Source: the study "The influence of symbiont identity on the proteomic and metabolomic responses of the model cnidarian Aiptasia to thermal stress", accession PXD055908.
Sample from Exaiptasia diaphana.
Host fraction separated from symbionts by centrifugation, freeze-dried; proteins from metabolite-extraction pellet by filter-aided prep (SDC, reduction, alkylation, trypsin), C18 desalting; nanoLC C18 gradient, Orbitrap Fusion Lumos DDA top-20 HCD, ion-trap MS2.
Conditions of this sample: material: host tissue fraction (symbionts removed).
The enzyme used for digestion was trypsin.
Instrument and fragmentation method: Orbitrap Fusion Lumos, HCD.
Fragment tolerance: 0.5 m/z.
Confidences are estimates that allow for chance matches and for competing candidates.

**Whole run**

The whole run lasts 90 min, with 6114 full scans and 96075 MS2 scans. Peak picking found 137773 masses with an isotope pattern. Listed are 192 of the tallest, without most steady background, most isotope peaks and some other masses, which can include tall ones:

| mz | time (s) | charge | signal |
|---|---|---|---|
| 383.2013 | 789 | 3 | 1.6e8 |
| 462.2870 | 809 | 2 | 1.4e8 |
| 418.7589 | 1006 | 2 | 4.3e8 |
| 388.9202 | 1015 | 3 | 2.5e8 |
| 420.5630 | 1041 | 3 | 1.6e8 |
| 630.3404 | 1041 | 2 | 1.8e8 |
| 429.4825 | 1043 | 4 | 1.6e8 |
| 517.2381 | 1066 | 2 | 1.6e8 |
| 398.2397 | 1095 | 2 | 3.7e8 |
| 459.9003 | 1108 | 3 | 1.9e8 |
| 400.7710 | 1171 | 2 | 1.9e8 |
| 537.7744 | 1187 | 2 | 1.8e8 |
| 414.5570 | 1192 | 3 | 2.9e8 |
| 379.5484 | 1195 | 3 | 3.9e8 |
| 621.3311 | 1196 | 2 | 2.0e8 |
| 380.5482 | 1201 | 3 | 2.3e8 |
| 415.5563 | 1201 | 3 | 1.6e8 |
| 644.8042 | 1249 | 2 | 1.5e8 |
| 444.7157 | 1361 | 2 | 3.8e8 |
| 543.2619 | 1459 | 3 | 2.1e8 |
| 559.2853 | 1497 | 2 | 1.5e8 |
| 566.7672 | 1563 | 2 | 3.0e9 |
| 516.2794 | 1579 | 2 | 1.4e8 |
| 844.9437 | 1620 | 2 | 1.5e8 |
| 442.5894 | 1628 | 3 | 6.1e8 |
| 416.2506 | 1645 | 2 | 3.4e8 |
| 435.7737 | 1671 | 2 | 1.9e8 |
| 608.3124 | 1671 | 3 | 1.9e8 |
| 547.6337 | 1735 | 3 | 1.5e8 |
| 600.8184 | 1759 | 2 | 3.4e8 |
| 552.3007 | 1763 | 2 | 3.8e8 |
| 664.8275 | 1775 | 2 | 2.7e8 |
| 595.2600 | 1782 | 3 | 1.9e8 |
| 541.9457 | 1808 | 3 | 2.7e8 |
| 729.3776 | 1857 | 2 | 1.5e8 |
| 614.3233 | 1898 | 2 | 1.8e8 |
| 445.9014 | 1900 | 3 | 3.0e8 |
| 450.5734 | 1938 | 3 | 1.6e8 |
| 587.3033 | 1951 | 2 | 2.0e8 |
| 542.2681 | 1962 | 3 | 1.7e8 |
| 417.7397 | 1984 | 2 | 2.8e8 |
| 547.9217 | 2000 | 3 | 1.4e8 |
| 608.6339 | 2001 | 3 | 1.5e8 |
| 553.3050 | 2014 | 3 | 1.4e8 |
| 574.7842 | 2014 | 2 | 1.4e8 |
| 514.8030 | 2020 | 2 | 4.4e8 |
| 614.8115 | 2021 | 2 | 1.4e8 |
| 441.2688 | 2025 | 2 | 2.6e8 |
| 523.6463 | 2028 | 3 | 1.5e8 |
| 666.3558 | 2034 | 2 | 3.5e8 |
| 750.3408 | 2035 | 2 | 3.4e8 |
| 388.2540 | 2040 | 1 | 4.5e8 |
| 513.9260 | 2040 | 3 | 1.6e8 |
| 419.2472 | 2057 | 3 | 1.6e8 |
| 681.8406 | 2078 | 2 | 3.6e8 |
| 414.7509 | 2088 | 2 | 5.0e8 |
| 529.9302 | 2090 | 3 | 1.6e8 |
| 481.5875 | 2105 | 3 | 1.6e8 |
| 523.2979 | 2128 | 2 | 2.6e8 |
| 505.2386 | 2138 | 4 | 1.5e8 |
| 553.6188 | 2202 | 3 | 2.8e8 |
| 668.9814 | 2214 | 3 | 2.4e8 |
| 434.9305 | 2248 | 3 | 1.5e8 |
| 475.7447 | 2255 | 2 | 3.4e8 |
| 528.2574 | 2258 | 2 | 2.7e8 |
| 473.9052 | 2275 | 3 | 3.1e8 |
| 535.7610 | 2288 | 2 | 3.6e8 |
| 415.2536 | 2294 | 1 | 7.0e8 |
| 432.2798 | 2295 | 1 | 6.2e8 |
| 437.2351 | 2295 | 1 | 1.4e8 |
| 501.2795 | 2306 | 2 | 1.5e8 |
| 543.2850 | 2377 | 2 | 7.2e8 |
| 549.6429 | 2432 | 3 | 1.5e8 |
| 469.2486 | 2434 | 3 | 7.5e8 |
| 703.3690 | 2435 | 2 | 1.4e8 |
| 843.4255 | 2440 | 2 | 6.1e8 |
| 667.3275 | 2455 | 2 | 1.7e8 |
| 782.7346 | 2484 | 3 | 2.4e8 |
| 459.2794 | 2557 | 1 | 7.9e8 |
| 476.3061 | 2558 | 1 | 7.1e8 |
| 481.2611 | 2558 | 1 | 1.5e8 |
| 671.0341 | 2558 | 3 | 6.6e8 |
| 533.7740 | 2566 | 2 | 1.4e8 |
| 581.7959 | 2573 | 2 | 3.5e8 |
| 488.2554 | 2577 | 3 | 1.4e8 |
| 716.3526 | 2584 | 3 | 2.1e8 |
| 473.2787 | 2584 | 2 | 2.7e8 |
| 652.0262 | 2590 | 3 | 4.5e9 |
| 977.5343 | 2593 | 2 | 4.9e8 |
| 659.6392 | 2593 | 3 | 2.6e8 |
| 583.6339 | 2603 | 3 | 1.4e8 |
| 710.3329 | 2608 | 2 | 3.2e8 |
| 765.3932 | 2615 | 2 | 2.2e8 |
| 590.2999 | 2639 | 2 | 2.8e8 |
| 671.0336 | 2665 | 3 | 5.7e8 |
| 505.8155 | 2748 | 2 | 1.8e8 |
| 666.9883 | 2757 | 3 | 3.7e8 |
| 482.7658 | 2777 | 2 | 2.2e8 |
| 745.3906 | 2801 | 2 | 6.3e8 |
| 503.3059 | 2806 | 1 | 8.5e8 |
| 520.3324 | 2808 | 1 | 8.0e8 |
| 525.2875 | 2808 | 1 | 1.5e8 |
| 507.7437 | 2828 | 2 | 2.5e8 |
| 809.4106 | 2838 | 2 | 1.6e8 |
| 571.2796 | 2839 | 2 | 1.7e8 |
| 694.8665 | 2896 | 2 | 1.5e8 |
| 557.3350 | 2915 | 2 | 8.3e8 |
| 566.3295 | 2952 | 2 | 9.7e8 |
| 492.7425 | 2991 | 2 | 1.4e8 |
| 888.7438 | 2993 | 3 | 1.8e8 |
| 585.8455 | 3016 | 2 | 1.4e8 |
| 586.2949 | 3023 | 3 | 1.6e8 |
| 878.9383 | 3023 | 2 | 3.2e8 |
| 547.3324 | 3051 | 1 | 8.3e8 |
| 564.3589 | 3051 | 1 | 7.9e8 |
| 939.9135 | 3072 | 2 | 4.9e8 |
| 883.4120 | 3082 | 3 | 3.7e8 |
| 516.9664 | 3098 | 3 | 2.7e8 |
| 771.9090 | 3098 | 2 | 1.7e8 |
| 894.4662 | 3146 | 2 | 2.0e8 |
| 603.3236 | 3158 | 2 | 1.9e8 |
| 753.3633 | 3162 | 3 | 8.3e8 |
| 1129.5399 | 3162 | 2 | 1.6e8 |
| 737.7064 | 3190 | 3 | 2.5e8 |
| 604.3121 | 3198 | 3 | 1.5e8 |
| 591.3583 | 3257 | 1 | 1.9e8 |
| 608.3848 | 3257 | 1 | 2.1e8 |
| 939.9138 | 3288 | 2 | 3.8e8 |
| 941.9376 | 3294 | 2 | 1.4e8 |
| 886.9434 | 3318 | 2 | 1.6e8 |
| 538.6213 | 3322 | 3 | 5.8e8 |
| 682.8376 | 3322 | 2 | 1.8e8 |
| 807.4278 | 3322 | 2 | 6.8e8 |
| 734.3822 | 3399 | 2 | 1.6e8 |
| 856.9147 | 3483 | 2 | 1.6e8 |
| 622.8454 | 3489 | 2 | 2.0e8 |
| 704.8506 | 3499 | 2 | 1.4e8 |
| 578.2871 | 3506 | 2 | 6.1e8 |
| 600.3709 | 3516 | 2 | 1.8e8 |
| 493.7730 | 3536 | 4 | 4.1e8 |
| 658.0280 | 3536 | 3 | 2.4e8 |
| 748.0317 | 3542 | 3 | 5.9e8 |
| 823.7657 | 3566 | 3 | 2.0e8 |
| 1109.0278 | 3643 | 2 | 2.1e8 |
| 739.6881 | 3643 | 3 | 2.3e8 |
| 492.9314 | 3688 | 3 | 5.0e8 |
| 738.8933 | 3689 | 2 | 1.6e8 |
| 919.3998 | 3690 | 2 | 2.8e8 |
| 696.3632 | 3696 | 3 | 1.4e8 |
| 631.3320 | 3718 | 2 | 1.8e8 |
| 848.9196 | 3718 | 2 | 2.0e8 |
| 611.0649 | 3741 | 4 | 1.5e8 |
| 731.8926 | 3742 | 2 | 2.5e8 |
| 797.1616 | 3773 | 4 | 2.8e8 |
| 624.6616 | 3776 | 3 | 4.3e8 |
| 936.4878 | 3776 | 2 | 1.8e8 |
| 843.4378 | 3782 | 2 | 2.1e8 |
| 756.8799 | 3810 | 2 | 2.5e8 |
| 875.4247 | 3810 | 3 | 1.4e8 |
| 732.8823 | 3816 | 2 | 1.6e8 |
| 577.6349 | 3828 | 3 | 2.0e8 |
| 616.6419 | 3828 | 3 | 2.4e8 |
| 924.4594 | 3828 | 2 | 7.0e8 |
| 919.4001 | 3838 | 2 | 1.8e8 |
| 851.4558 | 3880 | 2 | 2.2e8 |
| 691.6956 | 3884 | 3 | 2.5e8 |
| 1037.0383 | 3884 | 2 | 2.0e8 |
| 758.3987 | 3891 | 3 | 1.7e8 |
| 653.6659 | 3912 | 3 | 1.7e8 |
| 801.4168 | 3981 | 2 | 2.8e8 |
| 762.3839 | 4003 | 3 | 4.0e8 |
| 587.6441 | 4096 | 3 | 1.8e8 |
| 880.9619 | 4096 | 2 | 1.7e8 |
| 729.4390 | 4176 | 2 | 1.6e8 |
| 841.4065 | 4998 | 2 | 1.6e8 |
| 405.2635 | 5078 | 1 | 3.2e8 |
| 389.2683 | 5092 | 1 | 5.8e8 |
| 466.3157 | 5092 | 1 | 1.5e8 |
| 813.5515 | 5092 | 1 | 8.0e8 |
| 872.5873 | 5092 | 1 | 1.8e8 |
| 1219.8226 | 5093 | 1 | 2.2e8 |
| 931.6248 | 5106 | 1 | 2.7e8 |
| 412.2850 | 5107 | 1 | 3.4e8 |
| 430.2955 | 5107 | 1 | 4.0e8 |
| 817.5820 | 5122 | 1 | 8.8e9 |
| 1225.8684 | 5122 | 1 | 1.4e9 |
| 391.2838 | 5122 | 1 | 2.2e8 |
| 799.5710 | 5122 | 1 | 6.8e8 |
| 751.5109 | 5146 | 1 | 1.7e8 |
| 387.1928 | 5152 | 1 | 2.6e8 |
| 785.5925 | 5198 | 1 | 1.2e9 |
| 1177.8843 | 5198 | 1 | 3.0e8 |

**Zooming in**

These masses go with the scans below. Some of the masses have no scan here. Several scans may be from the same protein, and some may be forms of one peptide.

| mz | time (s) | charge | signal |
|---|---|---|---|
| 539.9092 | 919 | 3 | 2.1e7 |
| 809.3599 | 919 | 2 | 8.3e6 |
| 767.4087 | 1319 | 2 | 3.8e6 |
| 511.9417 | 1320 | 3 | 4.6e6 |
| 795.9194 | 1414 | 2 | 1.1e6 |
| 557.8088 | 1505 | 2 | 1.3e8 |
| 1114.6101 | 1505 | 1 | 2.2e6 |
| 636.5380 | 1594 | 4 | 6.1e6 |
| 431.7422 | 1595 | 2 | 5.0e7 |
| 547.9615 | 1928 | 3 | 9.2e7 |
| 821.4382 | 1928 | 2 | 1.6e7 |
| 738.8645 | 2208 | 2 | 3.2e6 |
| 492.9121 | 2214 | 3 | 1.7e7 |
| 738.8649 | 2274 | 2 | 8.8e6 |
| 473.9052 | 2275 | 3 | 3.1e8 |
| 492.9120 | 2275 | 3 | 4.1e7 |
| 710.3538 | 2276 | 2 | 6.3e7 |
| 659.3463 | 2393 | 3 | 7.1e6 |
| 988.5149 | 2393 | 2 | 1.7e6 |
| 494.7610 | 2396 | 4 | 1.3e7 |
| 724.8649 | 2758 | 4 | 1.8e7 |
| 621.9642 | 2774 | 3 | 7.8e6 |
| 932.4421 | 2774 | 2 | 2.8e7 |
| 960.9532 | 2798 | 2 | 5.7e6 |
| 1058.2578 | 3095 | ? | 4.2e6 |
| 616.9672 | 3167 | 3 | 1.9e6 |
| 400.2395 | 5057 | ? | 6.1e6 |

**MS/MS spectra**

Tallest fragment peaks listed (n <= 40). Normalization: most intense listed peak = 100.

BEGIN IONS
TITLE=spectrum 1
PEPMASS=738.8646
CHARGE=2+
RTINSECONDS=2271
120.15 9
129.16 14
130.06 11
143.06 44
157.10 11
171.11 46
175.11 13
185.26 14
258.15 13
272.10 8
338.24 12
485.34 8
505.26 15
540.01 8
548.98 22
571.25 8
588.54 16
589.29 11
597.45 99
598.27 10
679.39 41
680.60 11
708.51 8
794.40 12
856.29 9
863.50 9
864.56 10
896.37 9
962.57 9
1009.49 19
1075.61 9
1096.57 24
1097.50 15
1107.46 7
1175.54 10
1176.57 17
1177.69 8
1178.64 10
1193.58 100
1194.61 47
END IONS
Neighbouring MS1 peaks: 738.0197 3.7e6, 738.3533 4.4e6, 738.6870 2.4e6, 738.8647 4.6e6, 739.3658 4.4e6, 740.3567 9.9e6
Identified fragments:
* 175.11 = y1 +R
* 338.24 = y2 +Y
* 485.34 = y3 +F
* 679.39 = y4 +H(cam)
* 794.40 = y5 +D
* 1009.49 = y7 +NT
* 505.26 = y7 2+
* 1096.57 = y8 +S
* 548.98 = y8 2+
* 1193.58 = y9 +P
* 597.45 = y9 2+
* 171.11 = b2 +GL
* 157.10 = y1-H2O
* 540.01 = y8-H2O 2+
* 1175.54 = y9-H2O
* 1176.57 = y9-NH3
* 588.54 = y9-H2O 2+
* 143.06 = a2
* 120.15 = F immonium
* 1097.50 = y8 M+1
* 1177.69 = y9-NH3 M+1
* 1194.61 = y9 M+1
Potential peptides:
#1 GLLPSNTDH(cam)FYR (confidence 75%)

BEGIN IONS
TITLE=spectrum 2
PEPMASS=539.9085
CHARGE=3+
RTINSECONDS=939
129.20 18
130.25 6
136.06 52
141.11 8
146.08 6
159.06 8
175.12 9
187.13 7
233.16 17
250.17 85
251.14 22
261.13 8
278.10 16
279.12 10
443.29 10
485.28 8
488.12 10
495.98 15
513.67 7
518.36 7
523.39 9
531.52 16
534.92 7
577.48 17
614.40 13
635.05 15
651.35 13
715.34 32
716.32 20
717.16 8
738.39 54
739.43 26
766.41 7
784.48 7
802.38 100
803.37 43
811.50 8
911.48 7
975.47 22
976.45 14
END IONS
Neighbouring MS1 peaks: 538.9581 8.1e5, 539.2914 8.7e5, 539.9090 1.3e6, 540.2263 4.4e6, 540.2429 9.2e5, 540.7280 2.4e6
Identified fragments:
* 175.12 = y1 +R
* 715.34 = y7
* 802.38 = y8 +S
* 577.48 = y11 2+ +YST
* 635.05 = y12 2+ +D
* 187.13 = b2 +AD
* 784.48 = y8-H2O
* 159.06 = a2
* 233.16 = b4 2+ or y7-H2O 3+
* 443.29 = y4 or b8-H2O 2+
* 495.98 = y10 2+ or b9 2+
* 136.06 = Y immonium
* 803.37 = y8 M+1
Potential peptides:
#1 ADYDYSTSSGKGPNR (confidence 99%)

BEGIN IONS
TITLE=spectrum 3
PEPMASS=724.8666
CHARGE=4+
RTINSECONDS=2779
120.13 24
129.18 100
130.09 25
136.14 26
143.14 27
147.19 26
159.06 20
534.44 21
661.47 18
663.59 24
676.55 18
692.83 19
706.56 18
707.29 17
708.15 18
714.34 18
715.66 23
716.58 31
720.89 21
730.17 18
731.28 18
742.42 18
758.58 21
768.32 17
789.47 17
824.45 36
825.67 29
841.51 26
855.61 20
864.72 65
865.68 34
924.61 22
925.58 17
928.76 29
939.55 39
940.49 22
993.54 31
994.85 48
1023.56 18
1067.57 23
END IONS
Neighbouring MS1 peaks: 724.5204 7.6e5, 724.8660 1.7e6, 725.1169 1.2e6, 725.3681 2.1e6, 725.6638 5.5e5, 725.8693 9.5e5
Identified fragments:
* 147.19 = y1 +K
* 824.45 = y8
* 939.55 = y9 +D
* 1067.57 = y10 +K
* 534.44 = y10 2+
* 708.15 = y13 2+ +FSI
* 758.58 = y14 2+ +T
* 864.72 = y16 2+ +PD
* 928.76 = y17 2+ +K
* 742.42 = b7
* 841.51 = b8 +V
* 129.18 = y1-H2O
* 855.61 = y16-H2O 2+
* 1023.56 = b10-H2O
* 120.13 = F immonium
* 136.14 = Y immonium
* 940.49 = y9 M+1
Potential peptides:
#1 NNGHTFAVTVKPDTFSIKDGGLEGTYK (confidence 90%)

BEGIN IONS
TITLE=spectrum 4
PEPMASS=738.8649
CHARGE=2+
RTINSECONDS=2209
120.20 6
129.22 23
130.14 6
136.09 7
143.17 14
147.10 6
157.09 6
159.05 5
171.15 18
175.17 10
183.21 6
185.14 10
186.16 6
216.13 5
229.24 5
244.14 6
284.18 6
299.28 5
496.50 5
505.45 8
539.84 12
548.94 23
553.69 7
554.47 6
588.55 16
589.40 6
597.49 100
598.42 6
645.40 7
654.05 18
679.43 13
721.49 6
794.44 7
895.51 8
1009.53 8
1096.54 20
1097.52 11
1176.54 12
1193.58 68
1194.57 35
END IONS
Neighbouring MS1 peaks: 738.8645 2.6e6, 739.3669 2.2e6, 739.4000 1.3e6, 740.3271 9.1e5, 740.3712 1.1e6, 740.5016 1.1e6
Identified fragments:
* 175.17 = y1 +R
* 679.43 = y4 +H(cam)FY
* 794.44 = y5 +D
* 895.51 = y6 +T
* 1009.53 = y7 +N
* 505.45 = y7 2+
* 1096.54 = y8 +S
* 548.94 = y8 2+
* 1193.58 = y9 +P
* 597.49 = y9 2+
* 654.05 = y10 2+ +L
* 171.15 = b2 +GL
* 284.18 = b3 +L
* 157.09 = y1-H2O
* 539.84 = y8-H2O 2+
* 1176.54 = y9-NH3
* 588.55 = y9-H2O 2+
* 143.17 = a2
* 120.20 = F immonium
* 136.09 = Y immonium
* 1097.52 = y8 M+1
* 1194.57 = y9 M+1
Potential peptides:
#1 GLLPSNTDH(cam)FYR (confidence 70%)

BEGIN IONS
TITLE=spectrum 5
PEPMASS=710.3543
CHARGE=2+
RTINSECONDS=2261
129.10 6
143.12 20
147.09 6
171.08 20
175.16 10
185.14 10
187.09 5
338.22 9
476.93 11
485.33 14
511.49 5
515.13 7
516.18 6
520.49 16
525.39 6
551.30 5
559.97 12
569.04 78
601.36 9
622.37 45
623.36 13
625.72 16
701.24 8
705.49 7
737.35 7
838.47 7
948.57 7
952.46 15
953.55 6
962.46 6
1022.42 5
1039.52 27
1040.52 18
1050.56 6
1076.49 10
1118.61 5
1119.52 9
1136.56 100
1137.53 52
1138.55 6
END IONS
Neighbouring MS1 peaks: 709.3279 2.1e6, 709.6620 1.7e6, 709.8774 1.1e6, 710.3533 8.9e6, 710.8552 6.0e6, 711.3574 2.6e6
Identified fragments:
* 175.16 = y1 +R
* 338.22 = y2 +Y
* 485.33 = y3 +F
* 622.37 = y4 +H
* 737.35 = y5 +D
* 838.47 = y6 +T
* 952.46 = y7 +N
* 476.93 = y7 2+
* 1039.52 = y8 +S
* 520.49 = y8 2+
* 1136.56 = y9 +P
* 569.04 = y9 2+
* 625.72 = y10 2+ +L
* 171.08 = b2 +GL
* 1022.42 = y8-NH3
* 1118.61 = y9-H2O
* 1119.52 = y9-NH3
* 559.97 = y9-H2O 2+
* 143.12 = a2
* 701.24 = p-H2O 2+
* 623.36 = y4 M+1
* 953.55 = y7 M+1
* 1040.52 = y8 M+1
* 1137.53 = y9 M+1
Potential peptides:
#1 GLLPSNTDHFYR (confidence 99%)

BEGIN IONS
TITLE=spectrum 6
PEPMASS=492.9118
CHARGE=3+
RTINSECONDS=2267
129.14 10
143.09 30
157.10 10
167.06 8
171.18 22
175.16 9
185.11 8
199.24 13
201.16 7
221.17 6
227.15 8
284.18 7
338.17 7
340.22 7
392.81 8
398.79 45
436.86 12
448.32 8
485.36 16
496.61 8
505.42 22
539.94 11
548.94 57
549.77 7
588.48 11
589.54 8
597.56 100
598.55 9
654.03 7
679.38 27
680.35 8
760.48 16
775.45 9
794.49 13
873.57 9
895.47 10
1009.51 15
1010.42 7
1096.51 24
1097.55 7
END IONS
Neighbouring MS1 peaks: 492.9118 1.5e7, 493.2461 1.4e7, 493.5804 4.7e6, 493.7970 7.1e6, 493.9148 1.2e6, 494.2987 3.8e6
Against scan 5, this peptide measures about 57.02 Da heavier. Shared peaks include scan 5's b2, y1, y2 and y3. Shifted by that mass, divided by the ion's charge: that scan's y4 to 679.38, y5 to 794.49, y6 to 895.47, y7 to 1009.51, y7 2+ to 505.42.
Identified fragments:
* 175.16 = y1 +R
* 338.17 = y2 +Y
* 485.36 = y3 +F
* 679.38 = y4 +H(cam)
* 340.22 = y4 2+
* 794.49 = y5 +D
* 895.47 = y6 +T
* 448.32 = y6 2+
* 1009.51 = y7 +N
* 505.42 = y7 2+
* 1096.51 = y8 +S
* 548.94 = y8 2+
* 597.56 = y9 2+ +P
* 398.79 = y9 3+
* 654.03 = y10 2+ +L
* 171.18 = b2 +GL
* 284.18 = b3 +L
* 539.94 = y8-H2O 2+
* 588.48 = y9-H2O 2+
* 143.09 = a2
* 680.35 = y4 M+1
* 1010.42 = y7 M+1
* 1097.55 = y8 M+1
Potential peptides:
#1 GLLPSNTDH(cam)FYR (confidence 90%)

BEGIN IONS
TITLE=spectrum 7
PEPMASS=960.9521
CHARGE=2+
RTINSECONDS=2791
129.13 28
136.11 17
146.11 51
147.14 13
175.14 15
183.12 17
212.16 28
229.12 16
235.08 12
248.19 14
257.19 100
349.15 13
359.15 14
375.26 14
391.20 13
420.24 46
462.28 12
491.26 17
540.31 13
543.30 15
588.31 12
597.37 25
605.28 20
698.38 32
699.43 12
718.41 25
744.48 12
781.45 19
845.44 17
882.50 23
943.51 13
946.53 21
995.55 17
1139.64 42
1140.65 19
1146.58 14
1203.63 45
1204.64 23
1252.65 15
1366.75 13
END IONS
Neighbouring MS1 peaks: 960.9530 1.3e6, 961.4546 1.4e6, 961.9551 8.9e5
Identified fragments:
* 147.14 = y1 +K
* 248.19 = y2 +T
* 540.31 = y4 +YE
* 597.37 = y5 +G
* 698.38 = y6 +T
* 845.44 = y7 +M(ox)
* 946.53 = y8 +T
* 1146.58 = y10 +SL
* 1203.63 = y11 +G
* 129.13 = b1 +(cam)-A
* 257.19 = b2 +Q
* 420.24 = b3 +Y
* 491.26 = b4 +A
* 605.28 = b5 +N
* 718.41 = b6 +L
* 588.31 = b5-NH3
* 229.12 = a2
* 136.11 = Y immonium
* 699.43 = y6 M+1
* 1204.64 = y11 M+1
Potential peptides:
#1 (cam)-AQYANLGSLTM(ox)TGYETK (confidence 85%)

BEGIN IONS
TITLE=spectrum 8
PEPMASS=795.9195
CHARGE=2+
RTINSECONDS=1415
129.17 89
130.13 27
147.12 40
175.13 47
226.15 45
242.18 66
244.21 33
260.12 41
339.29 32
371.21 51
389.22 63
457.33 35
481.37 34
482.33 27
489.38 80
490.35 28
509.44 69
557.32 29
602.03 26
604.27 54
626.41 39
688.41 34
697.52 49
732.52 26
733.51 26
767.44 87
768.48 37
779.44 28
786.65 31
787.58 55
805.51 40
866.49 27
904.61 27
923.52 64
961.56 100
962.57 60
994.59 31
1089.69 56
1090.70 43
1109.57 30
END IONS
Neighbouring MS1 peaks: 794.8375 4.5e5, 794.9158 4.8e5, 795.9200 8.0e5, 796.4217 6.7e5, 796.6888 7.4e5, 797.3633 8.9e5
Identified fragments:
* 147.12 = y1 +K
* 489.38 = y4 +QTL
* 805.51 = y7 +SQT
* 904.61 = y8 +V
* 961.56 = y9 +G
* 481.37 = y9 2+
* 1089.69 = y10 +K
* 602.03 = y11 2+ +I
* 260.12 = b2 +(cam)-DS
* 389.22 = b3 +E
* 129.17 = y1-H2O
* 371.21 = b3-H2O
* 242.18 = b2-H2O or y2-H2O
* 490.35 = y4 M+1
* 962.57 = y9 M+1
* 1090.70 = y10 M+1
Potential peptides:
#1 (cam)-DSEIKGVSQTQTLK (confidence 55%)
#2 DSE(cam)IKGVSQTQTLK (confidence 10%)
#3 D(cam)SEIKGVSQTQTLK (confidence 5%)
The fragments leave the site open.

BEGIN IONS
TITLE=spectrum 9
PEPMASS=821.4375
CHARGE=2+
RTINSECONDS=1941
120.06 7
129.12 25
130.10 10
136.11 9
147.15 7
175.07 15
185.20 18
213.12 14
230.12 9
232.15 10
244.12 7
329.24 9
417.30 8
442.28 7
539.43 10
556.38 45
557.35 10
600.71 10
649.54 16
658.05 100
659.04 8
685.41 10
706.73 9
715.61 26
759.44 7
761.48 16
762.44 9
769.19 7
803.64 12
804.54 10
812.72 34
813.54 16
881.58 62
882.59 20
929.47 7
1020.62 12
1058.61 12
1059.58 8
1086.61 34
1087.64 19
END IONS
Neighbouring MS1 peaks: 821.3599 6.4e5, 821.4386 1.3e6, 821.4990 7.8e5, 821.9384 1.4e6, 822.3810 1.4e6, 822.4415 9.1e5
Identified fragments:
* 175.07 = y1 +R
* 232.15 = y2 +G
* 556.38 = y5 +PLN
* 685.41 = y6 +E
* 881.58 = y8 +PV
* 658.05 = y11 2+ +NYR
* 715.61 = y12 2+ +D
* 213.12 = b2 +LV
* 761.48 = b6
* 1086.61 = b9 +PVE
* 329.24 = y3-NH3
* 539.43 = y5-NH3
* 1020.62 = y9-NH3
* 185.20 = a2
* 929.47 = a8
* 1058.61 = a9
* 812.72 = p-H2O 2+
* 136.11 = Y immonium
* 557.35 = y5 M+1
* 762.44 = b6 M+1
* 882.59 = y8 M+1
* 1087.64 = b9 M+1
Potential peptides:
#1 LVDNYRPVEPLNGR (confidence 99%)

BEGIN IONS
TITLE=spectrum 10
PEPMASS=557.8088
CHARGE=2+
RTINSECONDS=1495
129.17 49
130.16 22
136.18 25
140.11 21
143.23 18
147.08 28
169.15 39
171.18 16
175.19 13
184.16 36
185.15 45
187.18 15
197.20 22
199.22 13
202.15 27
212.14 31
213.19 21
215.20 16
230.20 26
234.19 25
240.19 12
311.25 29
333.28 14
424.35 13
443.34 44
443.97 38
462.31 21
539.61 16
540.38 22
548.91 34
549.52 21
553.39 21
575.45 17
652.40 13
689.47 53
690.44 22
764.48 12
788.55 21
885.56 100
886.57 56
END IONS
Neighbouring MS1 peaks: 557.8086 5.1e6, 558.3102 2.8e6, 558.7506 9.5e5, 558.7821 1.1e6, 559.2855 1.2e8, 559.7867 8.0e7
Identified fragments:
* 147.08 = y1 +K
* 234.19 = y2 +S
* 333.28 = y3 +V
* 462.31 = y4 +E
* 575.45 = y5 +I
* 689.47 = y6 +N
* 788.55 = y7 +V
* 885.56 = y8 +P
* 443.34 = y8 2+
* 230.20 = b2 +QT
* 540.38 = b5 +PVN
* 129.17 = y1-H2O
* 212.14 = b2-H2O
* 764.48 = b7-H2O
* 202.15 = a2
* 548.91 = p-H2O 2+
* 690.44 = y6 M+1
* 886.57 = y8 M+1
Potential peptides:
#1 QTPVNIEVSK (confidence 99%)

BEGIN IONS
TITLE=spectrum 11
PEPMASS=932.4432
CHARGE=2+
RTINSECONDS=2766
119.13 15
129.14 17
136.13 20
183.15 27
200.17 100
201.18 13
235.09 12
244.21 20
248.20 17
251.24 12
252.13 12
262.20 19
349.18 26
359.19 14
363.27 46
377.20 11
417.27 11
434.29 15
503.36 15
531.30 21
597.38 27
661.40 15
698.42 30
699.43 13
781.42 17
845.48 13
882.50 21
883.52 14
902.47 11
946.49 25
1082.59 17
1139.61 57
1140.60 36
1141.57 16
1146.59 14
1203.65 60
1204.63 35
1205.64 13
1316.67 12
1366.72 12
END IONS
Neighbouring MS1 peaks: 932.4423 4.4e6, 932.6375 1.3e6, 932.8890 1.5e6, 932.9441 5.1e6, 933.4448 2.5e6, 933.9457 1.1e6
Compared with scan 7, this peptide measures about 57.02 Da lighter. Shared peaks include scan 7's y2, y5, y6, y7, y8, y10 and y11. Moved by the same mass: scan 7's b2 to 200.17, b3 to 363.27, b4 to 434.29, b6 to 661.40.
Identified fragments:
* 248.20 = y2 +TK
* 377.20 = y3 +E
* 597.38 = y5 +GY
* 698.42 = y6 +T
* 845.48 = y7 +M(ox)
* 946.49 = y8 +T
* 1146.59 = y10 +SL
* 1203.65 = y11 +G
* 1316.67 = y12 +L
* 200.17 = b2 +AQ
* 363.27 = b3 +Y
* 434.29 = b4 +A
* 661.40 = b6 +NL
* 129.14 = y1-H2O
* 359.19 = y3-H2O
* 183.15 = b2-NH3
* 417.27 = b4-NH3
* 531.30 = b5-NH3
* 136.13 = Y immonium
* 699.43 = y6 M+1
* 1204.63 = y11 M+1
Potential peptides:
#1 AQYANLGSLTM(ox)TGYETK (confidence 99%)

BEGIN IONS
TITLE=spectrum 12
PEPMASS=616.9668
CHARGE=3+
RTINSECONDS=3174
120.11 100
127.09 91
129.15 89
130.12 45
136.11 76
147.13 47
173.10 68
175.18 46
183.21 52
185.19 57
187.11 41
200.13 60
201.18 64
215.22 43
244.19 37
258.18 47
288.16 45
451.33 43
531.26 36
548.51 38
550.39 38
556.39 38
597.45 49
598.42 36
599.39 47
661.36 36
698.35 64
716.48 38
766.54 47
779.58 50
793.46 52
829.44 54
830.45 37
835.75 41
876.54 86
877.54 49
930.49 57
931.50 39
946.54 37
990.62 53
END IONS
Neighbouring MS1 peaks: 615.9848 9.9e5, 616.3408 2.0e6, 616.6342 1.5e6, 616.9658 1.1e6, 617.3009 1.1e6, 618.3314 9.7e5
Identified fragments:
* 147.13 = y1 +K
* 597.45 = y5
* 698.35 = y6 +T
* 829.44 = y7 +M
* 930.49 = y8 +T
* 200.13 = b2 +AQ
* 661.36 = b6
* 129.15 = y1-H2O
* 136.11 = Y immonium
* 830.45 = y7 M+1
* 931.50 = y8 M+1
Potential peptides:
#1 AQYANLGSLTMTGYETK selected as M+1 (confidence 99%)

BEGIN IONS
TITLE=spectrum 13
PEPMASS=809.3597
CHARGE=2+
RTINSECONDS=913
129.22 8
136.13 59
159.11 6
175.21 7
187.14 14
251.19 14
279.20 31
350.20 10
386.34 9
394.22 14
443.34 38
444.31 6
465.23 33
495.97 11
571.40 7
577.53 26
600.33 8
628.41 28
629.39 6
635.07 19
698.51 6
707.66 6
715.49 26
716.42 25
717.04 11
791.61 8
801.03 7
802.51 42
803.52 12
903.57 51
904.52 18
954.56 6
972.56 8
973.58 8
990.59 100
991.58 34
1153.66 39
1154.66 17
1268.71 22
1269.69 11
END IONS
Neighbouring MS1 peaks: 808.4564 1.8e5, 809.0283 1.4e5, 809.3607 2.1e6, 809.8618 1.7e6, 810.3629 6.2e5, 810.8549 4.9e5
The same neutral mass as scan 2, in a different charge state and at about the same time. Recurring here: scan 2's b2, y1, y7, y8, y11 2+ and y12 2+.
Identified fragments:
* 175.21 = y1 +R
* 386.34 = y3 +PN
* 443.34 = y4 +G
* 571.40 = y5 +K
* 715.49 = y7 +SG
* 802.51 = y8 +S
* 903.57 = y9 +T
* 990.59 = y10 +S
* 495.97 = y10 2+
* 1153.66 = y11 +Y
* 577.53 = y11 2+
* 1268.71 = y12 +D
* 635.07 = y12 2+
* 187.14 = b2 +AD
* 350.20 = b3 +Y
* 465.23 = b4 +D
* 698.51 = y7-NH3
* 972.56 = y10-H2O
* 707.66 = y13-H2O 2+
* 159.11 = a2
* 600.33 = a5
* 628.41 = y6 or b5
* 136.13 = Y immonium
* 444.31 = y4 M+1
* 803.52 = y8 M+1
* 904.52 = y9 M+1
* 991.58 = y10 M+1
* 1154.66 = y11 M+1
* 1269.69 = y12 M+1
Potential peptides:
#1 ADYDYSTSSGKGPNR (confidence 99%)

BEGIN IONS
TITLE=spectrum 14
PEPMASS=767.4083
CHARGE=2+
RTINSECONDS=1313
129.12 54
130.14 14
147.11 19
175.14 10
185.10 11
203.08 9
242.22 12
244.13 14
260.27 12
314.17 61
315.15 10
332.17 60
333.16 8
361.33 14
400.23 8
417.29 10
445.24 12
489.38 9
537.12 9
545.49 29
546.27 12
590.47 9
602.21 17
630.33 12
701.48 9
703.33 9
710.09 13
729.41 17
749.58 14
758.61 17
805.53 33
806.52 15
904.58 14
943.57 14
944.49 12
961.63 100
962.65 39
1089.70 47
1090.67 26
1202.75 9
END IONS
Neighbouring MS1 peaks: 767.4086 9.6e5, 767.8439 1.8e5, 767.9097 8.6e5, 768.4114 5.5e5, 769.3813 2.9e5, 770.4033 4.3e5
Identified fragments:
* 147.11 = y1 +K
* 260.27 = y2 +L
* 361.33 = y3 +T
* 489.38 = y4 +Q
* 590.47 = y5 +T
* 805.53 = y7 +SQ
* 904.58 = y8 +V
* 961.63 = y9 +G
* 1089.70 = y10 +K
* 1202.75 = y11 +I
* 602.21 = y11 2+
* 710.09 = y13 2+ +SE
* 203.08 = b2 +DS
* 332.17 = b3 +E
* 445.24 = b4 +I
* 630.33 = b6 +KG
* 729.41 = b7 +V
* 129.12 = y1-H2O
* 242.22 = y2-H2O
* 943.57 = y9-H2O
* 185.10 = b2-H2O
* 314.17 = b3-H2O
* 175.14 = a2
* 417.29 = a4
* 545.49 = y10 2+ or a5
* 701.48 = y6-NH3 or a7
* 758.61 = p-H2O 2+
* 806.52 = y7 M+1
* 962.65 = y9 M+1
* 1090.67 = y10 M+1
Potential peptides:
#1 DSEIKGVSQTQTLK (confidence 99%)

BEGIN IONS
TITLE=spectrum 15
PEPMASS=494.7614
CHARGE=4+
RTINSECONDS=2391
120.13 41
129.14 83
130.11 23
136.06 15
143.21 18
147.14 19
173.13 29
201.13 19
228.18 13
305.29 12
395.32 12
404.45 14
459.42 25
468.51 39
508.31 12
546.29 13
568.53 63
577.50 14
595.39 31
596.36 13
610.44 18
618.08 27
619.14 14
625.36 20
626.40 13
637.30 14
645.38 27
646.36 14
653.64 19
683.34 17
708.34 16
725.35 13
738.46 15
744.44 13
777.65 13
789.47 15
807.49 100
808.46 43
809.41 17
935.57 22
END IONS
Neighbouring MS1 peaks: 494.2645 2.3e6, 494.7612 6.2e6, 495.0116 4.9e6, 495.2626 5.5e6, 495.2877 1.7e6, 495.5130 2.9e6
Compared with scan 3, this peptide measures about 920.42 Da lighter. The peaks in common include scan 3's y1. Shifted by that mass, divided by the ion's charge: that scan's y16 2+ to 404.45 (y7 2+ here), y17 2+ to 468.51 (y8 2+ here).
Identified fragments:
* 147.14 = y1 +K
* 595.39 = y5
* 807.49 = y7 +PD
* 404.45 = y7 2+
* 935.57 = y8 +K
* 468.51 = y8 2+
* 568.53 = y10 2+ +TV
* 618.08 = y11 2+ +V
* 653.64 = y12 2+ +A
* 777.65 = y14 2+ +TF
* 129.14 = y1-H2O
* 789.47 = y7-H2O
* 725.35 = b7-NH3
* 201.13 = a2
* 120.13 = F immonium
* 596.36 = y5 M+1
* 808.46 = y7 M+1
Potential peptides:
#1 NNGHTFAVTVKPDTFSIK (confidence 99%)

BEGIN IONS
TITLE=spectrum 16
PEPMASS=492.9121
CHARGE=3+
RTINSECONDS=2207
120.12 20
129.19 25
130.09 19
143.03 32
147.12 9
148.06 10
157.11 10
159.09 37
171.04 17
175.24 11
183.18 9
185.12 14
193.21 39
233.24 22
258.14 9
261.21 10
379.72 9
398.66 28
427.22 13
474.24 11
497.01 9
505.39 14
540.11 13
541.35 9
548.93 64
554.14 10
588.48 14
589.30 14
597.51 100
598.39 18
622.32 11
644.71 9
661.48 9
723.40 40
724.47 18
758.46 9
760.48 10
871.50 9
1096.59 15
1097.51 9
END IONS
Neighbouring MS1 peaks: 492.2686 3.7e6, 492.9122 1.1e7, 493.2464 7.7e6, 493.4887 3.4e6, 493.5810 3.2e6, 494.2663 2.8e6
Identified fragments:
* 175.24 = y1 +R
* 505.39 = y7 2+
* 1096.59 = y8 +S
* 548.93 = y8 2+
* 597.51 = y9 2+ +P
* 398.66 = y9 3+
* 474.24 = y11 3+ +LL
* 171.04 = b2 +GL
* 497.01 = b9 2+
* 157.11 = y1-H2O
* 661.48 = y4-H2O
* 588.48 = y9-H2O 2+
* 143.03 = a2 or b3 2+
* 120.12 = F immonium
* 1097.51 = y8 M+1
Potential peptides:
#1 GLLPSNTDH(cam)FYR (confidence 40%)
#2 GLLPSNTD(cam)HFYR (confidence 35%)
The fragments leave the site open.

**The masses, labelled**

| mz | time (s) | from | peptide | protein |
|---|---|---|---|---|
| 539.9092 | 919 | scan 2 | ADYDYSTSSGKGPNR | Carbonic anhydrase (A0A913WTA9) |
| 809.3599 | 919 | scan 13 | ADYDYSTSSGKGPNR | Carbonic anhydrase (A0A913WTA9) |
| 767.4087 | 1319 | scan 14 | DSEIKGVSQTQTLK | Carbonic anhydrase (A0A913WTA9) |
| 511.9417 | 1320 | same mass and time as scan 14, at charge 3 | DSEIKGVSQTQTLK | Carbonic anhydrase (A0A913WTA9) |
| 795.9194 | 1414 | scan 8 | (cam)-DSEIKGVSQTQTLK (uncertain) | Carbonic anhydrase (A0A913WTA9), if the peptide is right |
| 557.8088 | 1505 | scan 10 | QTPVNIEVSK | Carbonic anhydrase (A0A913WTA9) |
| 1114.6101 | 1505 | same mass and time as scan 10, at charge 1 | QTPVNIEVSK | Carbonic anhydrase (A0A913WTA9) |
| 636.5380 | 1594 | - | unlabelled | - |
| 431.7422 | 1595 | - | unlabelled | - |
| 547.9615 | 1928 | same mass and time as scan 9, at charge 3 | LVDNYRPVEPLNGR | Carbonic anhydrase (A0A913WTA9) |
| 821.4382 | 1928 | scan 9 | LVDNYRPVEPLNGR | Carbonic anhydrase (A0A913WTA9) |
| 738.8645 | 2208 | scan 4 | GLLPSNTDH(cam)FYR (uncertain) | Carbonic anhydrase (A0A913WTA9), if the peptide is right |
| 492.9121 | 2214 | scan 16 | GLLPSNTDH(cam)FYR (only a guess) | Carbonic anhydrase (A0A913WTA9), if the peptide is right |
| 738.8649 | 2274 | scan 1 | GLLPSNTDH(cam)FYR (uncertain) | Carbonic anhydrase (A0A913WTA9), if the peptide is right |
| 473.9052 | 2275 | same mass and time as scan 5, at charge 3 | GLLPSNTDHFYR | Carbonic anhydrase (A0A913WTA9) |
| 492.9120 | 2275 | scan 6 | GLLPSNTDH(cam)FYR | Carbonic anhydrase (A0A913WTA9) |
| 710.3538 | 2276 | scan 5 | GLLPSNTDHFYR | Carbonic anhydrase (A0A913WTA9) |
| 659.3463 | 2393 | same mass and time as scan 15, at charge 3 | NNGHTFAVTVKPDTFSIK | Carbonic anhydrase (A0A913WTA9) |
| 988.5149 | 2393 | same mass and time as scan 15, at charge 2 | NNGHTFAVTVKPDTFSIK | Carbonic anhydrase (A0A913WTA9) |
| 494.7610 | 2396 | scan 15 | NNGHTFAVTVKPDTFSIK | Carbonic anhydrase (A0A913WTA9) |
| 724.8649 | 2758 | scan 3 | NNGHTFAVTVKPDTFSIKDGGLEGTYK | Carbonic anhydrase (A0A913WTA9) |
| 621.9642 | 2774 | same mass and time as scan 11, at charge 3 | AQYANLGSLTM(ox)TGYETK | Carbonic anhydrase (A0A913WTA9) |
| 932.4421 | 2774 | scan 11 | AQYANLGSLTM(ox)TGYETK | Carbonic anhydrase (A0A913WTA9) |
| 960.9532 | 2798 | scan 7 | (cam)-AQYANLGSLTM(ox)TGYETK | Carbonic anhydrase (A0A913WTA9) |
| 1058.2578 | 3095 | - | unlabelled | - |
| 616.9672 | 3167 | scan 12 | AQYANLGSLTMTGYETK selected as M+1 | Carbonic anhydrase (A0A913WTA9) |
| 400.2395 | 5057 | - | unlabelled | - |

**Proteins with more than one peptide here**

- Scans 2, 3, 5, 6, 7, 9, 10, 11, 12, 13, 14 and 15: 8 peptides of Carbonic anhydrase (A0A913WTA9). These scans cover residues 63-77, 91-117, 124-150, 231-256 and 300-313 of its 356 residues. Scans 1, 4, 8 and 16 may belong here too.